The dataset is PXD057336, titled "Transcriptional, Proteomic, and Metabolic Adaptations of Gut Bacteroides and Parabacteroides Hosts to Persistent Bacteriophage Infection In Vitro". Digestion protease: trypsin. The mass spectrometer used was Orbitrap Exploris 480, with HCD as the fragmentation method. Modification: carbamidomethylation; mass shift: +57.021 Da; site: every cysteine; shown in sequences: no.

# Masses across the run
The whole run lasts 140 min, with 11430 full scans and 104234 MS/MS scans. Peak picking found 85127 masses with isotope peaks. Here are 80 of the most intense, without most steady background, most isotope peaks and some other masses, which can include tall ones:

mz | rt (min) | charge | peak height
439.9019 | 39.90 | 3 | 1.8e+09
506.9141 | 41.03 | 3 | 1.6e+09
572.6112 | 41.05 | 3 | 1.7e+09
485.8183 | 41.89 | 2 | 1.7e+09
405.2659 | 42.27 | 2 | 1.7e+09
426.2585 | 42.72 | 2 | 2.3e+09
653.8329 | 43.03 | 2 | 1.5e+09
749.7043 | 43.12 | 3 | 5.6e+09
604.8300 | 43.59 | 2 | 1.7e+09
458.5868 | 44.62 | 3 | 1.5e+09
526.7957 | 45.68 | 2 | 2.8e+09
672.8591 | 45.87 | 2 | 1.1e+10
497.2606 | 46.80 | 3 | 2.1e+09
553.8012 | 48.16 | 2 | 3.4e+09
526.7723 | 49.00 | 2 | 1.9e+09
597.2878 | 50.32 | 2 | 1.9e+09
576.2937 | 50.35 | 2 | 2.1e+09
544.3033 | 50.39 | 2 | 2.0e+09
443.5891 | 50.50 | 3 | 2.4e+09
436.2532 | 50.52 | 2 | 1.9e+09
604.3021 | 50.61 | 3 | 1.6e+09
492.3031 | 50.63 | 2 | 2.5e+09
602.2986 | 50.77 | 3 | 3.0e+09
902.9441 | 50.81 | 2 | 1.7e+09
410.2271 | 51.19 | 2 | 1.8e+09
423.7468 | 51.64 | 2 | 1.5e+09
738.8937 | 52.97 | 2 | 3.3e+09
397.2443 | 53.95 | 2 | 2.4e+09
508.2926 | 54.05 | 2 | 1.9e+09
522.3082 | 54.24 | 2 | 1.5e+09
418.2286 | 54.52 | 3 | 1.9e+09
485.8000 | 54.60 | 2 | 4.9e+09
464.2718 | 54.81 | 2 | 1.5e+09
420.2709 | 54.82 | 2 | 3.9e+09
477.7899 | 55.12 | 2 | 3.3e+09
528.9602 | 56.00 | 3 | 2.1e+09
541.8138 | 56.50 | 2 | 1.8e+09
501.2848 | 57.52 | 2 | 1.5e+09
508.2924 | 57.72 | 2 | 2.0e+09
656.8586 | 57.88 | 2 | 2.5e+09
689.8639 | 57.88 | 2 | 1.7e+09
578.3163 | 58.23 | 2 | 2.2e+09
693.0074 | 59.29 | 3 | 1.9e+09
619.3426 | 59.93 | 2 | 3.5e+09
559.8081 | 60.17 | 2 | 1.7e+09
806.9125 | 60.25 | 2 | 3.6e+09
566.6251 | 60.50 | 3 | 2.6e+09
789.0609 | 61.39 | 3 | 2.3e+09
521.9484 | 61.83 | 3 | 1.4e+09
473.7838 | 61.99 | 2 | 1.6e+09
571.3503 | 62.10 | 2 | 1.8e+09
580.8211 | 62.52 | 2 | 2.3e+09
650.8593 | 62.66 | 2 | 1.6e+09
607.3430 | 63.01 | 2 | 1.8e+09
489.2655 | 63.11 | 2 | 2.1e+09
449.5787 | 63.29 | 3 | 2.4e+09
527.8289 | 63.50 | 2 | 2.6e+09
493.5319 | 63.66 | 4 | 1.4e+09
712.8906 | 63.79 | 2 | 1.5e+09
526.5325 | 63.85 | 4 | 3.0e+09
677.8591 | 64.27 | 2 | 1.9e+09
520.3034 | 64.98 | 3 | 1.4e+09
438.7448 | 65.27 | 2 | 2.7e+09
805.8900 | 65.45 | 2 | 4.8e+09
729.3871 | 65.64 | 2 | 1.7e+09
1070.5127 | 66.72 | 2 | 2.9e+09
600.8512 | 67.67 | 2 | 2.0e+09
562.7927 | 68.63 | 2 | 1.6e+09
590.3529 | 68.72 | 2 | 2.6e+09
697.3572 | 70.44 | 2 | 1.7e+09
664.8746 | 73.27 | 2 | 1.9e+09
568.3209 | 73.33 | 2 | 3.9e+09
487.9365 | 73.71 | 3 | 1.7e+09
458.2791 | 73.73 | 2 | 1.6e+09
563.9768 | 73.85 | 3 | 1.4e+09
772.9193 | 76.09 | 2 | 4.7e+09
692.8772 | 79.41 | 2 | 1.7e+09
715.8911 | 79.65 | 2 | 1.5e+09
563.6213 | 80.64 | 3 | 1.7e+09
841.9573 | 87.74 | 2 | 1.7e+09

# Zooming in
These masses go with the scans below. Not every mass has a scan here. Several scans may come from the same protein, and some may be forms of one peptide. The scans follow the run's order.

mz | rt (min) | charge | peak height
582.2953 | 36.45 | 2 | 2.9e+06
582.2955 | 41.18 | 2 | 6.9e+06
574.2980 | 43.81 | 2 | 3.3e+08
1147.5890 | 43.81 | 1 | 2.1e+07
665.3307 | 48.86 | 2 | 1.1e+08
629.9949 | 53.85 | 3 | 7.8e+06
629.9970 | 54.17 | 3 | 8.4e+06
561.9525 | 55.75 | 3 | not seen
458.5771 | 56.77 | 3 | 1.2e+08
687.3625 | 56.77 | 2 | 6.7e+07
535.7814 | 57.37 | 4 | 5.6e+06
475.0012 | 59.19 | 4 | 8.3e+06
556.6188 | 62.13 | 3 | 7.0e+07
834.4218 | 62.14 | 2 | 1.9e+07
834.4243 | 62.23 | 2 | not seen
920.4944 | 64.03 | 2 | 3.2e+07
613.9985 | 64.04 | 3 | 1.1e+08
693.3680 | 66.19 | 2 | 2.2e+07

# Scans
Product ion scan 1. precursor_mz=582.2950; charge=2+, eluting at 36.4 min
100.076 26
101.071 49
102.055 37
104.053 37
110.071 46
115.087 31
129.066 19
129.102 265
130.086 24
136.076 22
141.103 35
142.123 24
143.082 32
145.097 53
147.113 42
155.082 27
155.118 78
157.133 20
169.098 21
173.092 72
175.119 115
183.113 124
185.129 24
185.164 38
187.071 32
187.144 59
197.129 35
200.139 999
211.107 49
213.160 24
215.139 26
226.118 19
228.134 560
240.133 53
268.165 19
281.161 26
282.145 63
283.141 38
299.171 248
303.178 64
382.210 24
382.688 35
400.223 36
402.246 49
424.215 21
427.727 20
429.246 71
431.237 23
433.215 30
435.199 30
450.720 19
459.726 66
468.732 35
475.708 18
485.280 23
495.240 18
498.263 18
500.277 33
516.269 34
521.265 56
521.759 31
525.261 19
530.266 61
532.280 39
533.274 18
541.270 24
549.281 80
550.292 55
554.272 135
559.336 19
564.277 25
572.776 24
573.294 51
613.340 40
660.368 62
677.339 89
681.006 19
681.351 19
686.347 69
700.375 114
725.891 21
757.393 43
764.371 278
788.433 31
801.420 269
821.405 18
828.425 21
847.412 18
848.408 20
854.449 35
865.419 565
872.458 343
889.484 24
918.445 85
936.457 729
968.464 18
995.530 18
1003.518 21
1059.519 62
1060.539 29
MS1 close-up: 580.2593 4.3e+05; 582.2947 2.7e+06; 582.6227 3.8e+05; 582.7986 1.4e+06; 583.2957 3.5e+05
Likeliest peptide: NLATSQM[Oxidation]VQR
Assignment confidence: 99%
From: DNA-directed RNA polymerase subunit beta' (rpoC, A0A412Y7M5, Bacteroides intestinalis)
Fragment matches: 200.139 (a2) | 936.457 (y8) | 865.419 (y7) | 228.134 (b2) | 872.458 (y8-CH4SO) | 764.371 (y6) | 801.420 (y7-CH4SO) | 299.171 (b3) | 175.119 (y1) | 700.375 (y6-CH4SO) | 677.339 (y5) | 918.445 (y8-H2O) | 549.281 (y4) | 173.092 (int. AT) | 459.726 (y8-H2O++) | 303.178 (y2) | 282.145 (b3-NH3) | 145.097 (int. AT-CO) | 573.294 (p-H2O++) | 211.107 (b2-NH3) | 402.246 (y3) | 101.071 (imm Q) | 613.340 (y5-CH4SO) | 104.053 (imm M) | 400.223 (b4) | 468.732 (y8++) | 382.688 (y6++) | 516.269 (y9-H2O++) | 433.215 (y7++) | 155.082 (int. AT-H2O) | 281.161 (b3-H2O) | 185.129 (int. LA) | 382.210 (b4-H2O) | 485.280 (y4-CH4SO) | 157.133 (int. LA-CO) | 847.412 (y7-H2O)

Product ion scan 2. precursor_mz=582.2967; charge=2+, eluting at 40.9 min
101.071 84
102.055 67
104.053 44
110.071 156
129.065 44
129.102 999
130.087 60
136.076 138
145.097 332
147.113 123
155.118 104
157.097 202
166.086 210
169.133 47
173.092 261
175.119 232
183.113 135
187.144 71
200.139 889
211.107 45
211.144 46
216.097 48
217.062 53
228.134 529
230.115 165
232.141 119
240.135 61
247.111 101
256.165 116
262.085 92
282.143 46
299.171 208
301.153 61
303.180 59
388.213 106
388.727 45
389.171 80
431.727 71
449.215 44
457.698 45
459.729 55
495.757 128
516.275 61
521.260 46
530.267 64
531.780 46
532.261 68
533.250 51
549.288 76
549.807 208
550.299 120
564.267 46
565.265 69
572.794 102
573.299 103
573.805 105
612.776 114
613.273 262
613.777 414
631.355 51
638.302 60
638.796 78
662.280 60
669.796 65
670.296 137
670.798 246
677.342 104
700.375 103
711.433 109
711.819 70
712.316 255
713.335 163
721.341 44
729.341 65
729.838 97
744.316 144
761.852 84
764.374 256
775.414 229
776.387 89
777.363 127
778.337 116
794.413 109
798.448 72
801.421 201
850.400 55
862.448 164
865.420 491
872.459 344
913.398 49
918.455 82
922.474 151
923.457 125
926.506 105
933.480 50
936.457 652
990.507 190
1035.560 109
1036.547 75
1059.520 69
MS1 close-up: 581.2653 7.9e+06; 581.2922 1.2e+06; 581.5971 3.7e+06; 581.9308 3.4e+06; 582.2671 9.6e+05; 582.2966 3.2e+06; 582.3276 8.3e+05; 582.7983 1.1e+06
Same precursor as scan 1, but 4 min later. Recurring here: scan 1's b2, b3, y1, y2, y5, y6, y7 and y8.
Likeliest peptide: NLATSQM[Oxidation]VQR
Assignment confidence: 99%
From: DNA-directed RNA polymerase subunit beta' (rpoC, A0A412Y7M5, Bacteroides intestinalis)
Fragment matches: 200.139 (a2) | 936.457 (y8) | 228.134 (b2) | 865.420 (y7) | 872.459 (y8-CH4SO) | 764.374 (y6) | 175.119 (y1) | 299.171 (b3) | 801.421 (y7-CH4SO) | 550.299 (p-CH4SO++) | 677.342 (y5) | 700.375 (y6-CH4SO) | 101.071 (imm Q) | 918.455 (y8-H2O) | 303.180 (y2) | 459.729 (y8-H2O++) | 282.143 (b3-NH3) | 211.107 (b2-NH3) | 104.053 (imm M)

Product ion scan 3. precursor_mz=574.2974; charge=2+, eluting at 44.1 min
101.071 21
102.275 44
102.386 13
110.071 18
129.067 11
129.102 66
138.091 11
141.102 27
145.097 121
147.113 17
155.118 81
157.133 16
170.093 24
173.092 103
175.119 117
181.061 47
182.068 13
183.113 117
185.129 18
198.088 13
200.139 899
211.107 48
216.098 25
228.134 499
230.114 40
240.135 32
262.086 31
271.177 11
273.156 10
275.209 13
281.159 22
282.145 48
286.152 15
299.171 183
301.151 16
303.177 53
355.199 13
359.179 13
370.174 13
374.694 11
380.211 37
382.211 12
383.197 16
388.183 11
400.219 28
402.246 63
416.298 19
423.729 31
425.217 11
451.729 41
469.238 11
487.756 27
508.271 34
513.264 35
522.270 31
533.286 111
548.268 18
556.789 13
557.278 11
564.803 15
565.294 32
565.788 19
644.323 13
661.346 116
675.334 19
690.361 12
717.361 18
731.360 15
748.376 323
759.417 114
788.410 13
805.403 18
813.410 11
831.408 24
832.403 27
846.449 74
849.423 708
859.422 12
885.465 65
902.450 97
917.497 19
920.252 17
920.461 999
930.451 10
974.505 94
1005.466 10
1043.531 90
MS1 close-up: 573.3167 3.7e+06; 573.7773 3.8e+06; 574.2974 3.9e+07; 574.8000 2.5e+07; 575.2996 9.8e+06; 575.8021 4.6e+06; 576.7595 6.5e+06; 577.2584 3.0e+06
Compared with scan 1, the neutral mass is about 16.00 Da lighter. Recurring here: that scan's b2, b3, b4, y1, y2 and y3. Shifted by that mass, divided by the ion's charge: scan 1's y4 to 533.286, y5 to 661.346, y6 to 748.376, y6++ to 374.694, y7 to 849.423.
Likeliest peptide: NLATSQMVQR
Assignment confidence: 99%
From: DNA-directed RNA polymerase subunit beta' (rpoC, A0A412Y7M5, Bacteroides intestinalis)
Fragment matches: 920.461 (y8) | 200.139 (a2) | 849.423 (y7) | 228.134 (b2) | 748.376 (y6) | 299.171 (b3) | 145.097 (int. AT-CO) | 175.119 (y1) | 661.346 (y5) | 533.286 (y4) | 173.092 (int. AT) | 902.450 (y8-H2O) | 402.246 (y3) | 303.177 (y2) | 282.145 (b3-NH3) | 211.107 (b2-NH3) | 451.729 (y8-H2O++) | 508.271 (y9-H2O++) | 565.294 (p-H2O++) | 400.219 (b4) | 832.403 (y7-NH3) | 216.098 (int. SQ) | 831.408 (y7-H2O) | 281.159 (b3-H2O) | 101.071 (imm Q) | 565.788 (p-NH3++) | 185.129 (int. LA) | 157.133 (int. LA-CO) | 383.197 (b4-NH3) | 286.152 (y2-NH3) | 644.323 (y5-NH3) | 198.088 (int. SQ-H2O) | 382.211 (b4-H2O) | 271.177 (a3) | 388.183 (int. ATSQ) | 469.238 (b5-H2O) | 425.217 (y7++) | 374.694 (y6++)

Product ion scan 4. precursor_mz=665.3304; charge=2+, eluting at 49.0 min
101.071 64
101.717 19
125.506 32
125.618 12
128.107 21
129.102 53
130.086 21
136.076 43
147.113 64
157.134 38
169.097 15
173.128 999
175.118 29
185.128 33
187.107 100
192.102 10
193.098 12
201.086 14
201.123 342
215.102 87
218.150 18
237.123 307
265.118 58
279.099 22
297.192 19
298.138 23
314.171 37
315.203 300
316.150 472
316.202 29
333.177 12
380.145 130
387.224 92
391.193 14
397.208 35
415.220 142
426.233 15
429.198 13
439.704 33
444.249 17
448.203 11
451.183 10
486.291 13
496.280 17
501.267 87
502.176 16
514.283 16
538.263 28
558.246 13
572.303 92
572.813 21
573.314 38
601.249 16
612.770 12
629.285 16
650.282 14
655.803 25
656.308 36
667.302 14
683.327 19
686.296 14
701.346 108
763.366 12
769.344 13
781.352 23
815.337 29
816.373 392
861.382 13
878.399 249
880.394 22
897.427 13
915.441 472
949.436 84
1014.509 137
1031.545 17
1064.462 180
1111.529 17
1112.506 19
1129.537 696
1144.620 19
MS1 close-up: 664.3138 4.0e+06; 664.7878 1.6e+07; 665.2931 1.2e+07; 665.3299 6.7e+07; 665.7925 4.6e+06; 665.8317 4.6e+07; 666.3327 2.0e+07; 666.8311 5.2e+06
Likeliest peptide: TVDVVDEAGEPAK
Assignment confidence: 99%
From: DNA-directed RNA polymerase subunit beta' (rpoC, A0A412Y7M5, Bacteroides intestinalis)
Fragment matches: 173.128 (a2) | 1129.537 (y11) | 316.150 (b3) | 915.441 (y9) | 816.373 (y8) | 201.123 (b2) | 315.203 (y3) | 415.220 (b4) | 1014.509 (y10) | 701.346 (y7) | 187.107 (int. VD-CO) | 572.303 (y6) | 387.224 (a4) | 501.267 (y5) | 215.102 (int. VD) | 147.113 (y1) | 129.102 (y1-H2O) | 314.171 (int. VDV) | 397.208 (b4-H2O) | 298.138 (b3-H2O) | 130.086 (y1-NH3) | 1112.506 (b11) | 297.192 (y3-H2O) | 218.150 (y2) | 444.249 (y4) | 496.280 (b5-H2O) | 1111.529 (y11-H2O) | 514.283 (b5) | 426.233 (y4-H2O) | 169.097 (int. PA) | 201.086 (int. EA) | 429.198 (int. DVVD) | 486.291 (a5) | 897.427 (y9-H2O)
Likely co-fragmented peptide: TYDAPNEFSER (2+), giving 175.118 (y1) | 265.118 (b2) | 380.145 (b3) | 391.193 (y3) | 451.183 (b4) | 538.263 (y4) | 667.302 (y5) | 781.352 (y6) | 878.399 (y7) | 949.436 (y8) | 1064.462 (y9)

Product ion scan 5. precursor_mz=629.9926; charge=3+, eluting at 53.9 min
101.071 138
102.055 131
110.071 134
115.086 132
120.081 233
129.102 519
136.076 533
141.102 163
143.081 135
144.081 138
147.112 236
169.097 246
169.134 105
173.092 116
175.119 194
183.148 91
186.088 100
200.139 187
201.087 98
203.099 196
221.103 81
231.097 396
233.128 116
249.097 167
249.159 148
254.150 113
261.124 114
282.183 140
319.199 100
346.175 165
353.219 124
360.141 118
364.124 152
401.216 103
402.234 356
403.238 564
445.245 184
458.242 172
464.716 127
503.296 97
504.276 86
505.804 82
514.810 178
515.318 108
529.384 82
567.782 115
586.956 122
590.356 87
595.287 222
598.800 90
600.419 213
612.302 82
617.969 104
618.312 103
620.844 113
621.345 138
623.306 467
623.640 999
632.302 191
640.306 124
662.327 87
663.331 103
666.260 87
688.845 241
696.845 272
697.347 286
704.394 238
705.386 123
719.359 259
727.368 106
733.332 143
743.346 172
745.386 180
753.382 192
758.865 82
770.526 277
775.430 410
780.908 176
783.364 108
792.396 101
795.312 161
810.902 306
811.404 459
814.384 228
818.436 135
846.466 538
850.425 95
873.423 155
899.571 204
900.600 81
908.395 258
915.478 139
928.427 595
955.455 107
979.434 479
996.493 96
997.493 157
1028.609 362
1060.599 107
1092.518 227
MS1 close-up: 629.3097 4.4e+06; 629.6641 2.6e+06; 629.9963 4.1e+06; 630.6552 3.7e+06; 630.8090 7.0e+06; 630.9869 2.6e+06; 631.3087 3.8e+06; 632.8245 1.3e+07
Likeliest peptide: TFHAGGTAANIAANASITAK selected as M+1
Assignment confidence: 90%
From: DNA-directed RNA polymerase subunit beta' (rpoC, A0A412Y7M5, Bacteroides intestinalis)
Fragment matches: 928.427 (b10) | 846.466 (y9) | 129.102 (y1-H2O) | 775.430 (y8) | 704.394 (y7) | 147.112 (y1) | 120.081 (imm F) | 814.384 (b9) | 200.139 (y2-H2O) | 743.346 (b8) | 110.071 (imm H) | 464.716 (b10++) | 640.306 (b14-H2O++) | 186.088 (int. AGG) | 319.199 (y3) | 590.356 (y6)

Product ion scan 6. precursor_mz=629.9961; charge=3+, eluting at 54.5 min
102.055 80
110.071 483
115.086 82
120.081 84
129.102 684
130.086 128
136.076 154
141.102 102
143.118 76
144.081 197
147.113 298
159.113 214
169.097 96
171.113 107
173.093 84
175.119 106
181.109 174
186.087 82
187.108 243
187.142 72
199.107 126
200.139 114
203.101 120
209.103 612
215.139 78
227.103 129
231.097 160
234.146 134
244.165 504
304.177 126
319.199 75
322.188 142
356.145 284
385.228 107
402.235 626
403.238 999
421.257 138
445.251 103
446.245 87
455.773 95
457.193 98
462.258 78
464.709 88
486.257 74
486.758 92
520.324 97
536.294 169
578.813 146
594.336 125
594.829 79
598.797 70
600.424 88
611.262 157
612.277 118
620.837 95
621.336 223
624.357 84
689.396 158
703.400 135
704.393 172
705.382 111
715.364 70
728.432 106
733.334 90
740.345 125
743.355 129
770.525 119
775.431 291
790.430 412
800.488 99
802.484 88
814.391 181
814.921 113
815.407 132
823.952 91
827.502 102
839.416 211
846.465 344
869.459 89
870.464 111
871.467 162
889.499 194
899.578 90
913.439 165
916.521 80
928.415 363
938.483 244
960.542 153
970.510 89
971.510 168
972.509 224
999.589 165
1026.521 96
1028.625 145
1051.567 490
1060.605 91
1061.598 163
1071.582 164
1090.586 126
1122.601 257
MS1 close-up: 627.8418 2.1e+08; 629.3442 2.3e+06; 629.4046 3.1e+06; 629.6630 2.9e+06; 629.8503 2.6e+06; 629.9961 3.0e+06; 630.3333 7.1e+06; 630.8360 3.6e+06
Likeliest peptide: TFHAGGTAANIAANASITAK selected as M+1
Assignment confidence: 90%
From: DNA-directed RNA polymerase subunit beta' (rpoC, A0A412Y7M5, Bacteroides intestinalis)
Fragment matches: 129.102 (y1-H2O) | 110.071 (imm H) | 928.415 (b10) | 846.465 (y9) | 147.113 (y1) | 775.431 (y8) | 814.391 (b9) | 704.393 (y7) | 743.355 (b8) | 130.086 (y1-NH3) | 200.139 (y2-H2O) | 464.709 (b10++) | 120.081 (imm F) | 319.199 (y3)

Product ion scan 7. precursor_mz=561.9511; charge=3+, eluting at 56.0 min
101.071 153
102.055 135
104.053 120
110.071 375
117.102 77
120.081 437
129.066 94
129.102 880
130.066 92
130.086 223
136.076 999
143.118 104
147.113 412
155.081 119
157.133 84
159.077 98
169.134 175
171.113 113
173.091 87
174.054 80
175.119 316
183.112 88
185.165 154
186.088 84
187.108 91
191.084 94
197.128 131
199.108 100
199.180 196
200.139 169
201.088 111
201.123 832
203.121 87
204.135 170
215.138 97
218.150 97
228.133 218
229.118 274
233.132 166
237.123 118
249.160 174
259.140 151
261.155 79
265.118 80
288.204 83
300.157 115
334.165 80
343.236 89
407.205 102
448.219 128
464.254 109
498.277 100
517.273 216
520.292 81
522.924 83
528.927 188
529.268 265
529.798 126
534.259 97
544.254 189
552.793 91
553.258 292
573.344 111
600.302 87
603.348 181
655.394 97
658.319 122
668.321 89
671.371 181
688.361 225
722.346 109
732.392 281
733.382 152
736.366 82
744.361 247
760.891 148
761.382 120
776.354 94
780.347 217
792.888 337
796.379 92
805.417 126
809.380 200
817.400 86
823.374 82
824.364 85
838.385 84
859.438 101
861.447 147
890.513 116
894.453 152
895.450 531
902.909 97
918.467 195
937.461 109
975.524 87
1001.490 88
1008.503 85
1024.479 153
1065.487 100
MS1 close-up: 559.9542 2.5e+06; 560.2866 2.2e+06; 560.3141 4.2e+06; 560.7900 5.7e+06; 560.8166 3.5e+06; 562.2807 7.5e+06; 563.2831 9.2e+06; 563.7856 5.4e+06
Likeliest peptide: VPTAHIM[Oxidation]TEDGDLIR
Assignment confidence: 99%
From: DNA-directed RNA polymerase subunit beta' (rpoC, A0A412Y7M5, Bacteroides intestinalis)
Fragment matches: 110.071 (imm H) | 792.888 (y14++) | 175.119 (y1) | 744.361 (y13++) | 688.361 (y6) | 528.927 (y14+++) | 169.134 (a2) | 760.891 (y14-CH4SO++) | 102.055 (imm E) | 197.128 (b2) | 658.319 (y11++) | 104.053 (imm M) | 1065.487 (y9) | 1001.490 (y9-CH4SO) | 817.400 (y7) | 288.204 (y2)

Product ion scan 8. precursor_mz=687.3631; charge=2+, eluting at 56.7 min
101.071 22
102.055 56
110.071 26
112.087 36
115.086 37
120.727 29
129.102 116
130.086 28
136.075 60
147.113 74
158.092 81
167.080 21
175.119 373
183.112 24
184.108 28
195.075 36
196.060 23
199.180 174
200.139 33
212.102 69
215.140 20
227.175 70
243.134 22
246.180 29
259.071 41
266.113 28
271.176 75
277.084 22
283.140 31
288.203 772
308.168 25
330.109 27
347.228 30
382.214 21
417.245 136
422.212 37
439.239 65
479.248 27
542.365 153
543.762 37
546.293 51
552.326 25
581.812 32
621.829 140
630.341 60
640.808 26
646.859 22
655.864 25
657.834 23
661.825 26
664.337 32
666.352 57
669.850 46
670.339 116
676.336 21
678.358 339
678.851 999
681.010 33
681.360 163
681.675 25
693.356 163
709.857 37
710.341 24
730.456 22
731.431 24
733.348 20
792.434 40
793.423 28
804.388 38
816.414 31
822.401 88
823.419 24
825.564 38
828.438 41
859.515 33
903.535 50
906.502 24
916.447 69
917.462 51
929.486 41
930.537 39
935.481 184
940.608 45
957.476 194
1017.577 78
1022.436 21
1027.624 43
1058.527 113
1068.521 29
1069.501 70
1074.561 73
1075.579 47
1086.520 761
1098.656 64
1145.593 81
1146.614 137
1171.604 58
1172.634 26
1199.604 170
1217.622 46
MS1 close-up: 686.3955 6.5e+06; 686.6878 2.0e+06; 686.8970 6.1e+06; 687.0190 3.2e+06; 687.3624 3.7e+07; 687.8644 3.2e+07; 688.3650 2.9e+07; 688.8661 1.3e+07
Likeliest peptide: NPARLEFEELR
Assignment confidence: 99%
From: DNA-directed RNA polymerase subunit beta' (rpoC, A0A412Y7M5, Bacteroides intestinalis)
Fragment matches: 678.851 (p-NH3++) | 288.203 (y2) | 1086.520 (b9) | 175.119 (y1) | 678.358 (p-H2O++) | 957.476 (b8) | 935.481 (y7) | 1199.604 (b10) | 693.356 (y5) | 681.360 (b6) | 621.829 (y10-NH3++) | 417.245 (y3) | 1058.527 (a9) | 822.401 (y6) | 1145.593 (y9-NH3) | 158.092 (y1-NH3) | 271.176 (y2-NH3) | 1074.561 (y8-NH3) | 1069.501 (b9-NH3) | 212.102 (b2) | 439.239 (b4) | 630.341 (y10++) | 1171.604 (a10) | 102.055 (imm E) | 917.462 (y7-H2O) | 546.293 (y4) | 929.486 (a8) | 828.438 (b7) | 804.388 (y6-H2O) | 543.762 (b9++) | 422.212 (b4-NH3) | 195.075 (b2-NH3) | 112.087 (imm R-NH3) | 664.337 (b6-NH3) | 581.812 (y9++) | 283.140 (b3) | 1068.521 (b9-H2O) | 266.113 (b3-NH3) | 184.108 (a2) | 479.248 (b8++) | 552.326 (b5) | 243.134 (int. LE) | 676.336 (y5-NH3) | 215.140 (int. LE-CO)

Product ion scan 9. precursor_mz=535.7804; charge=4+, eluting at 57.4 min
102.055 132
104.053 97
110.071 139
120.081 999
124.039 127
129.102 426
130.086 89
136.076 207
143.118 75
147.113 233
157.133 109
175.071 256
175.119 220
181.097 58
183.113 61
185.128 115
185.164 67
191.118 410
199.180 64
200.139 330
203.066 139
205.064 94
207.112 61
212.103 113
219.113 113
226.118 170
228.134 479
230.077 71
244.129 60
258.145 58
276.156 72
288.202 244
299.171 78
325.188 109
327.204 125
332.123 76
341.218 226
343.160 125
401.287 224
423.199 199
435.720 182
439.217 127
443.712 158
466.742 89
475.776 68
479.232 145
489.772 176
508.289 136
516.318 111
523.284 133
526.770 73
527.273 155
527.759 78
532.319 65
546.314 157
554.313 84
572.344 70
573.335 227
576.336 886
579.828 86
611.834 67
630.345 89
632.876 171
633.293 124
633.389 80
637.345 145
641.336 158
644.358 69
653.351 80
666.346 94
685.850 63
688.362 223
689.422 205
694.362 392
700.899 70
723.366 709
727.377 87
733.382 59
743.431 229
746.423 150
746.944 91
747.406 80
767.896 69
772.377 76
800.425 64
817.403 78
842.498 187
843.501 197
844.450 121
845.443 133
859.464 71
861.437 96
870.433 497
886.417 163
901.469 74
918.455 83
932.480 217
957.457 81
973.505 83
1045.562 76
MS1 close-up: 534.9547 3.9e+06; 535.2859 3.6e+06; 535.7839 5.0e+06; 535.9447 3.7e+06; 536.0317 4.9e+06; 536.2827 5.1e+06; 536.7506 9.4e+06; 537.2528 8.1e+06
Compared with scan 7, this peptide measures about 456.26 Da heavier. The peaks in common include scan 7's y1, y2, y6 and y7.
Likeliest peptide: DKTKVPTAHIMTEDGDLIR
Assignment confidence: 99%
From: DNA-directed RNA polymerase subunit beta' (rpoC, A0A412Y7M5, Bacteroides intestinalis)
Fragment matches: 228.134 (b4-H2O++) | 288.202 (y2) | 573.335 (y5) | 401.287 (y3) | 688.362 (y6) | 175.119 (y1) | 489.772 (b9++) | 226.118 (b2-H2O) | 546.314 (b10++) | 110.071 (imm H) | 102.055 (imm E) | 516.318 (y4) | 104.053 (imm M) | 918.455 (y8) | 653.351 (b12-H2O++) | 817.403 (y7) | 572.344 (b5) | 611.834 (b11++) | 244.129 (b2)
Likely co-fragmented peptide: AFNDLIAQDSRVEK (3+), giving 147.113 (y1) | 219.113 (b2) | 276.156 (y2) | 733.382 (y6) | 861.437 (y7) | 932.480 (y8) | 1045.562 (y9)

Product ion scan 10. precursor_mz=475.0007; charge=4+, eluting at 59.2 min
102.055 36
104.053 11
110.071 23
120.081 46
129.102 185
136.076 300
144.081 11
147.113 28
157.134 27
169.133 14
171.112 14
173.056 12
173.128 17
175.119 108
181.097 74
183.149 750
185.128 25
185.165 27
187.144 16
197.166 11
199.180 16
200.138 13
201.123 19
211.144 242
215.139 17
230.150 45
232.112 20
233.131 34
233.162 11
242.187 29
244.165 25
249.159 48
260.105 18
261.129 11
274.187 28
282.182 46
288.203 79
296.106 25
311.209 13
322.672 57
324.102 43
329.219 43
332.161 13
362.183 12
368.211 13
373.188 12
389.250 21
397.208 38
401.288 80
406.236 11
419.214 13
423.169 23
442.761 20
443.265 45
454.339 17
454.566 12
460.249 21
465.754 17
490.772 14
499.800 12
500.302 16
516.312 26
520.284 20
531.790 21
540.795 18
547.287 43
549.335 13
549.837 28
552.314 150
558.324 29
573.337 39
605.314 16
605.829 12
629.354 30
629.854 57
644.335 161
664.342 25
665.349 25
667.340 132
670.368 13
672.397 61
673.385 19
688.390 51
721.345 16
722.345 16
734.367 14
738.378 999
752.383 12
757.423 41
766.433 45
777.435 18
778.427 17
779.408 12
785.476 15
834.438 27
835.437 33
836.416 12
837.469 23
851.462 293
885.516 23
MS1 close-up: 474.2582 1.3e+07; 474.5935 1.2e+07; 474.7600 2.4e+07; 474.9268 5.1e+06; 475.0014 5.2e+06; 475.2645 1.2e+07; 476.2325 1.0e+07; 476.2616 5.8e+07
Against scan 9, the neutral mass is about 243.12 Da lighter. Shared peaks include scan 9's y1, y2, y3, y4 and y5. Shifted by that mass, divided by the ion's charge: that scan's b5 to 329.219 (b3 here), b9++ to 368.211 (b7++ here).
Likeliest peptide: TKVPTAHIMTEDGDLIR
Assignment confidence: 90%
From: DNA-directed RNA polymerase subunit beta' (rpoC, A0A412Y7M5, Bacteroides intestinalis)
Fragment matches: 175.119 (y1) | 401.288 (y3) | 288.203 (y2) | 230.150 (b2) | 329.219 (b3) | 573.337 (y5) | 102.055 (imm E) | 516.312 (y4) | 110.071 (imm H) | 531.790 (b10-H2O++) | 540.795 (b10++) | 605.314 (b11++) | 311.209 (b3-H2O) | 368.211 (b7++) | 104.053 (imm M)
Likely co-fragmented peptide: YCVIKLPSGEVR (3+), giving 274.187 (y2) | 324.102 (b2) | 423.169 (b3) | 460.249 (y4) | 547.287 (y5) | 644.335 (y6) | 757.423 (y7) | 777.435 (b6) | 885.516 (y8)

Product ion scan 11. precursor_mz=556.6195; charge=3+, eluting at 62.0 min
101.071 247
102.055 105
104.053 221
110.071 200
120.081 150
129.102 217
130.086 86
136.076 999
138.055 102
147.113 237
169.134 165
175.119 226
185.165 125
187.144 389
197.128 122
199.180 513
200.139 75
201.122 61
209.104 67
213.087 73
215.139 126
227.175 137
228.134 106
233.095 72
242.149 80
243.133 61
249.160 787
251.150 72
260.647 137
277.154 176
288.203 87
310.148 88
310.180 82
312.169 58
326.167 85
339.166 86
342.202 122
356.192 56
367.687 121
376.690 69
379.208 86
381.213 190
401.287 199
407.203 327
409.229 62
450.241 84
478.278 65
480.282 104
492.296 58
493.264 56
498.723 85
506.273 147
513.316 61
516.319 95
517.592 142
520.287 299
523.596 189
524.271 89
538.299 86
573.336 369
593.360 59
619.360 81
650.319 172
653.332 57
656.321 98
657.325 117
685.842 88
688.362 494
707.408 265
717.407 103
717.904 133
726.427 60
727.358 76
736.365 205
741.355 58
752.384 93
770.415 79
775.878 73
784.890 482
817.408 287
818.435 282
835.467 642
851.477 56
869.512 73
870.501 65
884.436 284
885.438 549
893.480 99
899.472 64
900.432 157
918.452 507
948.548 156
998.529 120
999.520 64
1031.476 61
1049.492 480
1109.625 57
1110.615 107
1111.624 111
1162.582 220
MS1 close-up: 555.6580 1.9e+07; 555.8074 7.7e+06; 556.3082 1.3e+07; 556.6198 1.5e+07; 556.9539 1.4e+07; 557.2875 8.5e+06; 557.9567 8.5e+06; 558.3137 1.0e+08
Against scan 7, the neutral mass is about 15.99 Da lighter. Shared peaks include that scan's b2, y1, y2, y6 and y7. Moved by the same mass, divided by the ion's charge: that scan's y9 to 1049.492, y11++ to 650.319, y13++ to 736.365, y14++ to 784.890, y14+++ to 523.596.
Likeliest peptide: VPTAHIMTEDGDLIR
Assignment confidence: 99%
From: DNA-directed RNA polymerase subunit beta' (rpoC, A0A412Y7M5, Bacteroides intestinalis)
Fragment matches: 918.452 (y8) | 688.362 (y6) | 784.890 (y14++) | 1049.492 (y9) | 573.336 (y5) | 407.203 (int. PTAH) | 520.287 (int. PTAHI) | 817.408 (y7) | 175.119 (y1) | 104.053 (imm M) | 1162.582 (y10) | 736.365 (y13++) | 110.071 (imm H) | 401.287 (y3) | 523.596 (y14+++) | 650.319 (y11++) | 169.134 (a2) | 506.273 (b5) | 197.128 (b2) | 342.202 (int. DLI) | 102.055 (imm E) | 516.319 (y4) | 685.842 (y12++) | 288.203 (y2) | 310.180 (b6++) | 619.360 (b6) | 727.358 (y13-H2O++) | 775.878 (y14-H2O++) | 478.278 (a5) | 1031.476 (y9-H2O)
Likely co-fragmented peptide: YLQNLVAYK (2+), giving 147.113 (y1) | 277.154 (b2) | 381.213 (y3) | 480.282 (y4) | 707.408 (y6) | 835.467 (y7) | 948.548 (y8)

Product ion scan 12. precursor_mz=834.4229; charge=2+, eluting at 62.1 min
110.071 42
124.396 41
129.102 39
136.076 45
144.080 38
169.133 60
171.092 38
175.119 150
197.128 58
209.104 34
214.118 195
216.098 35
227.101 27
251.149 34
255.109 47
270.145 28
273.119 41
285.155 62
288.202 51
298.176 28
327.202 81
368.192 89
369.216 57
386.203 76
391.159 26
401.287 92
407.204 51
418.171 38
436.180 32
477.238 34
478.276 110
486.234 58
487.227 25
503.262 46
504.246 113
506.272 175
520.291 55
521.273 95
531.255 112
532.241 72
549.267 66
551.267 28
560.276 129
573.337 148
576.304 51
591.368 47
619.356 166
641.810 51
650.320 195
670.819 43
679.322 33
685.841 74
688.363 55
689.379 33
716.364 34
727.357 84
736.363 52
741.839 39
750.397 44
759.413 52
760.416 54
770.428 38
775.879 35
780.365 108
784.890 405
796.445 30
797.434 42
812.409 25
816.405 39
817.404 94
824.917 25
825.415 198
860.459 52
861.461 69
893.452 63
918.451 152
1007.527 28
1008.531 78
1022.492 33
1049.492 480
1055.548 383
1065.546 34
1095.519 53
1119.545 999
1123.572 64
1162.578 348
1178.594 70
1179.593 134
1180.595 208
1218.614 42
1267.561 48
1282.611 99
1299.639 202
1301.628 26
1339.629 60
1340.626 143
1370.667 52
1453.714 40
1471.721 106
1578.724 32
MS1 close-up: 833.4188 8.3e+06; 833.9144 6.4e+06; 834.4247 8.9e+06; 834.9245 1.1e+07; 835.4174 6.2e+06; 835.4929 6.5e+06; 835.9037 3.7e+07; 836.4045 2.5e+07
The same neutral mass as scan 11, in a different charge state and at about the same time. Shared peaks include scan 11's y7, y8, y9, y10, y11++, y12++, y13++ and y14++.
Likeliest peptide: VPTAHIMTEDGDLIR
Assignment confidence: 99%
From: DNA-directed RNA polymerase subunit beta' (rpoC, A0A412Y7M5, Bacteroides intestinalis)
Fragment matches: 1049.492 (y9) | 784.890 (y14++) | 1162.578 (y10) | 1299.639 (y11) | 825.415 (p-H2O++) | 650.320 (y11++) | 506.272 (b5) | 619.356 (b6) | 918.451 (y8) | 175.119 (y1) | 573.337 (y5) | 478.276 (a5) | 1471.721 (y13) | 1282.611 (y11-NH3) | 817.404 (y7) | 401.287 (y3) | 727.357 (y13-H2O++) | 685.841 (y12++) | 169.133 (a2) | 197.128 (b2) | 369.216 (b4) | 520.291 (int. PTAHI) | 688.363 (y6) | 1095.519 (b10) | 1370.667 (y12) | 736.363 (y13++) | 641.810 (y11-NH3++) | 288.202 (y2) | 407.204 (int. PTAH) | 1267.561 (b12) | 750.397 (b7) | 110.071 (imm H) | 1453.714 (y13-H2O) | 775.879 (y14-H2O++) | 209.104 (int. AH) | 251.149 (int. HI) | 270.145 (int. PTA) | 298.176 (b3)
Likely co-fragmented peptide: LGNTYPEITQM[Oxidation]QTR (2+), giving 285.155 (b3) | 386.203 (b4) | 549.267 (b5) | 679.322 (y5) | 780.365 (y6) | 893.452 (y7) | 1022.492 (y8) | 1119.545 (y9)

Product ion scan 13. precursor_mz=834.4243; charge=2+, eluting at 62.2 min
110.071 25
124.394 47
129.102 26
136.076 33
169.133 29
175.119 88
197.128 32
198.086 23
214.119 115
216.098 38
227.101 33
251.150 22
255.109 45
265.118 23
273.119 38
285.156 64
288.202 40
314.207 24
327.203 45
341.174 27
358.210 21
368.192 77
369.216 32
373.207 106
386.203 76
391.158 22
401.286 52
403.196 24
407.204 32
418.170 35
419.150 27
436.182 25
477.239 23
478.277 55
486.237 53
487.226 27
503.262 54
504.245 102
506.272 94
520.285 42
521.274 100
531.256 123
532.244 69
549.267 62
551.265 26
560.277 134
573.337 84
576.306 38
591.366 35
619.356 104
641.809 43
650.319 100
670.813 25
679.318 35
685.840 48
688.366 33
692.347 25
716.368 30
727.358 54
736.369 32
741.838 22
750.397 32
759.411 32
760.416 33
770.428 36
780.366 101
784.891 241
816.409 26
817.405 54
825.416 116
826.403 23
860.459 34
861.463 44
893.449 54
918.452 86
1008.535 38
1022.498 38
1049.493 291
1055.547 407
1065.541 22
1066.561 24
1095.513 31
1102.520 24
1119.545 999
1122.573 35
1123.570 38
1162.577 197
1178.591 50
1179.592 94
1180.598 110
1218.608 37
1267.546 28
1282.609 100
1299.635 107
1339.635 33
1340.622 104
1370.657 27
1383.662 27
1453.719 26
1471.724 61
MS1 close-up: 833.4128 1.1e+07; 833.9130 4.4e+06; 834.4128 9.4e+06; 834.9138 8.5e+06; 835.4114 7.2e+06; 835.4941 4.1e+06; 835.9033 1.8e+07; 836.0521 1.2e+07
Same neutral mass as scan 11, at another charge and at about the same time. The peaks in common include that scan's y7, y8, y9, y10, y11++, y12++, y13++ and y14++.
Likeliest peptide: VPTAHIMTEDGDLIR
Assignment confidence: 99%
From: DNA-directed RNA polymerase subunit beta' (rpoC, A0A412Y7M5, Bacteroides intestinalis)
Fragment matches: 1049.493 (y9) | 784.891 (y14++) | 1162.577 (y10) | 825.416 (p-H2O++) | 1299.635 (y11) | 619.356 (b6) | 650.319 (y11++) | 1282.609 (y11-NH3) | 506.272 (b5) | 175.119 (y1) | 918.452 (y8) | 573.337 (y5) | 1471.724 (y13) | 478.277 (a5) | 817.405 (y7) | 727.358 (y13-H2O++) | 401.286 (y3) | 685.840 (y12++) | 641.809 (y11-NH3++) | 520.285 (int. PTAHI) | 288.202 (y2) | 688.366 (y6) | 750.397 (b7) | 369.216 (b4) | 197.128 (b2) | 736.369 (y13++) | 407.204 (int. PTAH) | 1095.513 (b10) | 169.133 (a2) | 1453.719 (y13-H2O) | 110.071 (imm H)
Likely co-fragmented peptide: LGNTYPEITQM[Oxidation]QTR (2+), giving 285.156 (b3) | 386.203 (b4) | 549.267 (b5) | 679.318 (y5) | 780.366 (y6) | 893.449 (y7) | 1022.498 (y8) | 1119.545 (y9) | 1383.662 (y11)

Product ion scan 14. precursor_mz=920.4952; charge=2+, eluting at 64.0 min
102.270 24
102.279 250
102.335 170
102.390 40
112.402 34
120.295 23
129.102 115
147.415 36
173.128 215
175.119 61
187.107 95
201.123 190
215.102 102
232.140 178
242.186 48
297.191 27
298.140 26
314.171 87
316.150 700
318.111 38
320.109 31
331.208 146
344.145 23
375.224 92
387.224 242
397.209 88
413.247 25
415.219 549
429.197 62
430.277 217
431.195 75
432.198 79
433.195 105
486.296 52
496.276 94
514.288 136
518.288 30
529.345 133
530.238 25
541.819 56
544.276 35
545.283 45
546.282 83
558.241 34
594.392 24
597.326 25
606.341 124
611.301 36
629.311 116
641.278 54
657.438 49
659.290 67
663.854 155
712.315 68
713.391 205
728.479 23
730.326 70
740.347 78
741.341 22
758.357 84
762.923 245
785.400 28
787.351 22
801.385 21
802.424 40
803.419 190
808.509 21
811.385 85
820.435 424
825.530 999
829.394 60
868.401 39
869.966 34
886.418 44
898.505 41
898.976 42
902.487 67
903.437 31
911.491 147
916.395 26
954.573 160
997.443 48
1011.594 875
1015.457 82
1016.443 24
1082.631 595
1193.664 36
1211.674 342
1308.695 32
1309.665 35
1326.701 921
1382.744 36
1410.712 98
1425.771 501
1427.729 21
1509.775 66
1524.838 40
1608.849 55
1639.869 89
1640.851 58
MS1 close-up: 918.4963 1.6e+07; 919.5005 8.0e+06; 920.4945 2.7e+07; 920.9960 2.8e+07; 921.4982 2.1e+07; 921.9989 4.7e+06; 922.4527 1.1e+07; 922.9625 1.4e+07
Compared with scan 4, this peptide measures about 510.33 Da heavier. The peaks in common include scan 4's b2, b3, b4 and b5. Moved by the same mass: that scan's y1 to 657.438 (y6 here), y2 to 728.479 (y7 here), y3 to 825.530 (y8 here), y4 to 954.573 (y9 here), y5 to 1011.594 (y10 here).
Likeliest peptide: TVDVVDEAGEPAKVVVGR
Assignment confidence: 99%
From: DNA-directed RNA polymerase subunit beta' (rpoC, A0A412Y7M5, Bacteroides intestinalis)
Fragment matches: 825.530 (y8) | 1326.701 (y13) | 1011.594 (y10) | 316.150 (b3) | 1082.631 (y11) | 415.219 (b4) | 1425.771 (y14) | 820.435 (y16++) | 1211.674 (y12) | 762.923 (y15++) | 387.224 (a4) | 430.277 (y4) | 173.128 (a2) | 713.391 (y14++) | 201.123 (b2) | 232.140 (y2) | 954.573 (y9) | 663.854 (y13++) | 911.491 (p-H2O++) | 331.208 (y3) | 514.288 (b5) | 529.345 (y5) | 606.341 (y12++) | 629.311 (b6) | 215.102 (int. VD) | 1410.712 (b14) | 187.107 (int. VD-CO) | 496.276 (b5-H2O) | 1639.869 (y16) | 397.209 (b4-H2O) | 314.171 (int. VDV) | 811.385 (b8-H2O) | 758.357 (b7) | 1015.457 (b10) | 740.347 (b7-H2O) | 1509.775 (b15) | 429.197 (int. DVVD) | 175.119 (y1) | 829.394 (b8) | 541.819 (y11++) | 1608.849 (b16) | 486.296 (a5) | 657.438 (y6) | 997.443 (b10-H2O) | 886.418 (b9) | 1524.838 (y15) | 868.401 (b9-H2O) | 1193.664 (y12-H2O) | 611.301 (b6-H2O) | 1309.665 (y13-NH3) | 869.966 (y17++) | 1308.695 (y13-H2O) | 297.191 (int. PAK) | 298.140 (b3-H2O) | 413.247 (y4-NH3) | 344.145 (int. VDE) | 728.479 (y7) | 808.509 (y8-NH3)

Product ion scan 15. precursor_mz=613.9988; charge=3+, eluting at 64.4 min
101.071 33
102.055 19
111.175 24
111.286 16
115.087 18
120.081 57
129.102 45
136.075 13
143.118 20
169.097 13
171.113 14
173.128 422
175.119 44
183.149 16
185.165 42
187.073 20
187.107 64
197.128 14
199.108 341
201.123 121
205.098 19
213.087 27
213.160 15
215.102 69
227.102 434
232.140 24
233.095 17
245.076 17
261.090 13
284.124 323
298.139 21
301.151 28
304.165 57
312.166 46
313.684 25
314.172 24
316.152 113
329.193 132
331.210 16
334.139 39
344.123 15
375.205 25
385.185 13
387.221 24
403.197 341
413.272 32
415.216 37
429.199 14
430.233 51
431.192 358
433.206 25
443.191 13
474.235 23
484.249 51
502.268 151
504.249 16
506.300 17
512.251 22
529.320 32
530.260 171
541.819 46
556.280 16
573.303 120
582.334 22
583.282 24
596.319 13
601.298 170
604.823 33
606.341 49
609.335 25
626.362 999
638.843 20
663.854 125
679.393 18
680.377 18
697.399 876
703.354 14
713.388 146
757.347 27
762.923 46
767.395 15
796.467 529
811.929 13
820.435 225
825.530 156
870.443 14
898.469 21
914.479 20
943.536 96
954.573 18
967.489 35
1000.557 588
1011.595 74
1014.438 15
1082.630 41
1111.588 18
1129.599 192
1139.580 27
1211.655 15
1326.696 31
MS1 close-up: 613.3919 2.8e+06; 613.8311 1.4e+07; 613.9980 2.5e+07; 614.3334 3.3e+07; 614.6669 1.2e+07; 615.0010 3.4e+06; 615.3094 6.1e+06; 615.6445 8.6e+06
The same neutral mass as scan 14, at another charge and at about the same time. Shared peaks include scan 14's y11, y11++, y12++, y13, y13++, y14++, y15++ and y16++.
Likeliest peptide: TVDVVDEAGEPAKVVVGR
Assignment confidence: 99%
From: DNA-directed RNA polymerase subunit beta' (rpoC, A0A412Y7M5, Bacteroides intestinalis)
Fragment matches: 173.128 (a2) | 820.435 (y16++) | 825.530 (y8) | 713.388 (y14++) | 663.854 (y13++) | 201.123 (b2) | 316.152 (b3) | 1011.595 (y10) | 606.341 (y12++) | 762.923 (y15++) | 541.819 (y11++) | 175.119 (y1) | 1082.630 (y11) | 415.216 (b4) | 413.272 (y8++) | 1326.696 (y13) | 387.221 (a4) | 232.140 (y2) | 298.139 (b3-H2O) | 102.055 (imm E) | 954.573 (y9) | 506.300 (y10++) | 331.210 (y3) | 811.929 (y16-NH3++)

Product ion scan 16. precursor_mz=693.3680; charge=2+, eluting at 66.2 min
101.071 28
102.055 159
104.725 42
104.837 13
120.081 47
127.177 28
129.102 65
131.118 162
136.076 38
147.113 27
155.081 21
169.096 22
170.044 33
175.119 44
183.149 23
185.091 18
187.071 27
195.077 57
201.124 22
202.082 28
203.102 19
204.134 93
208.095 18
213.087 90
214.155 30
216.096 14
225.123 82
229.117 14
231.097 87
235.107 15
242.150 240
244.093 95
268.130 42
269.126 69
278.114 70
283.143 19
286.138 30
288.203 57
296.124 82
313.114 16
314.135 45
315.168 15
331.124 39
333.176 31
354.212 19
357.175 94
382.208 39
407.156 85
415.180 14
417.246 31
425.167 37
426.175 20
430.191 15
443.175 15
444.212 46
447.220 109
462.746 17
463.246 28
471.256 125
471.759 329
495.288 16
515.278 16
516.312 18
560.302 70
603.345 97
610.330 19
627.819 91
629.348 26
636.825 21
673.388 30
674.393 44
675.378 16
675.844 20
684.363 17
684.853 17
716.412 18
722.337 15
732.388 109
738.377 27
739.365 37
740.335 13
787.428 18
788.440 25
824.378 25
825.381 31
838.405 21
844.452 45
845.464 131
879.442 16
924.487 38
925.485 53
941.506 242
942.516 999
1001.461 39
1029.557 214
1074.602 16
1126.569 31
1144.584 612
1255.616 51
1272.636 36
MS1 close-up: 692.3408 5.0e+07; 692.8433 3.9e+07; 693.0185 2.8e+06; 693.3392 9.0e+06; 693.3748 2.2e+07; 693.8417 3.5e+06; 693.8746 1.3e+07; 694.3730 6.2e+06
Likeliest peptide: IQDSPIESVEIR
Assignment confidence: 99%
From: DNA-directed RNA polymerase subunit beta' (rpoC, A0A412Y7M5, Bacteroides intestinalis)
Fragment matches: 942.516 (y8) | 1144.584 (y10) | 471.759 (y8++) | 242.150 (b2) | 1029.557 (y9) | 102.055 (imm E) | 845.464 (y7) | 732.388 (y6) | 603.345 (y5) | 244.093 (int. QD) | 357.175 (b3) | 627.819 (y11-H2O++) | 225.123 (b2-NH3) | 288.203 (y2) | 925.485 (y8-NH3) | 1255.616 (y11-NH3) | 444.212 (b4) | 175.119 (y1) | 331.124 (int. QDS) | 1272.636 (y11) | 1126.569 (y10-H2O) | 417.246 (y3) | 214.155 (a2) | 101.071 (imm Q) | 463.246 (y8-NH3++) | 201.124 (int. VE-CO) | 636.825 (y11++) | 185.091 (int. SP) | 516.312 (y4) | 684.363 (p-H2O++) | 684.853 (p-NH3++) | 515.278 (y9++) | 313.114 (int. QDS-H2O) | 229.117 (int. VE) | 216.096 (int. QD-CO)

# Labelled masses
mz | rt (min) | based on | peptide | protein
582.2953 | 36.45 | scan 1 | NLATSQM[Oxidation]VQR | rpoC
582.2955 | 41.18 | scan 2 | NLATSQM[Oxidation]VQR | rpoC
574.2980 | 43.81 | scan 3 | NLATSQMVQR | rpoC
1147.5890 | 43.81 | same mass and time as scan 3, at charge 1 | NLATSQMVQR | rpoC
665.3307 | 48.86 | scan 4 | TVDVVDEAGEPAK | rpoC
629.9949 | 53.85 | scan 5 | TFHAGGTAANIAANASITAK selected as M+1 | rpoC
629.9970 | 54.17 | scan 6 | TFHAGGTAANIAANASITAK selected as M+1 | rpoC
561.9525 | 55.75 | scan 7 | VPTAHIM[Oxidation]TEDGDLIR | rpoC
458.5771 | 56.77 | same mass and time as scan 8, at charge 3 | NPARLEFEELR | rpoC
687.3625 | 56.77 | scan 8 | NPARLEFEELR | rpoC
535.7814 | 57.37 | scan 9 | DKTKVPTAHIMTEDGDLIR | rpoC
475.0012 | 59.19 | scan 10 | TKVPTAHIMTEDGDLIR | rpoC
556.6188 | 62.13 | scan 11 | VPTAHIMTEDGDLIR | rpoC
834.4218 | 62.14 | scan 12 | VPTAHIMTEDGDLIR | rpoC
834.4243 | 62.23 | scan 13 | VPTAHIMTEDGDLIR | rpoC
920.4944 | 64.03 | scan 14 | TVDVVDEAGEPAKVVVGR | rpoC
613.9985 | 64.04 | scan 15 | TVDVVDEAGEPAKVVVGR | rpoC
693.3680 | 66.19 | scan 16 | IQDSPIESVEIR | rpoC

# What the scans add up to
- Scans 1, 2, 3, 4, 5, 6, 7, 8, 9, 10, 11, 12, 13, 14, 15 and 16: 9 peptides of DNA-directed RNA polymerase subunit beta' (rpoC, A0A412Y7M5, Bacteroides intestinalis). These scans cover residues 873-884, 903-912, 935-983 and 1072-1090 of its 1430 residues.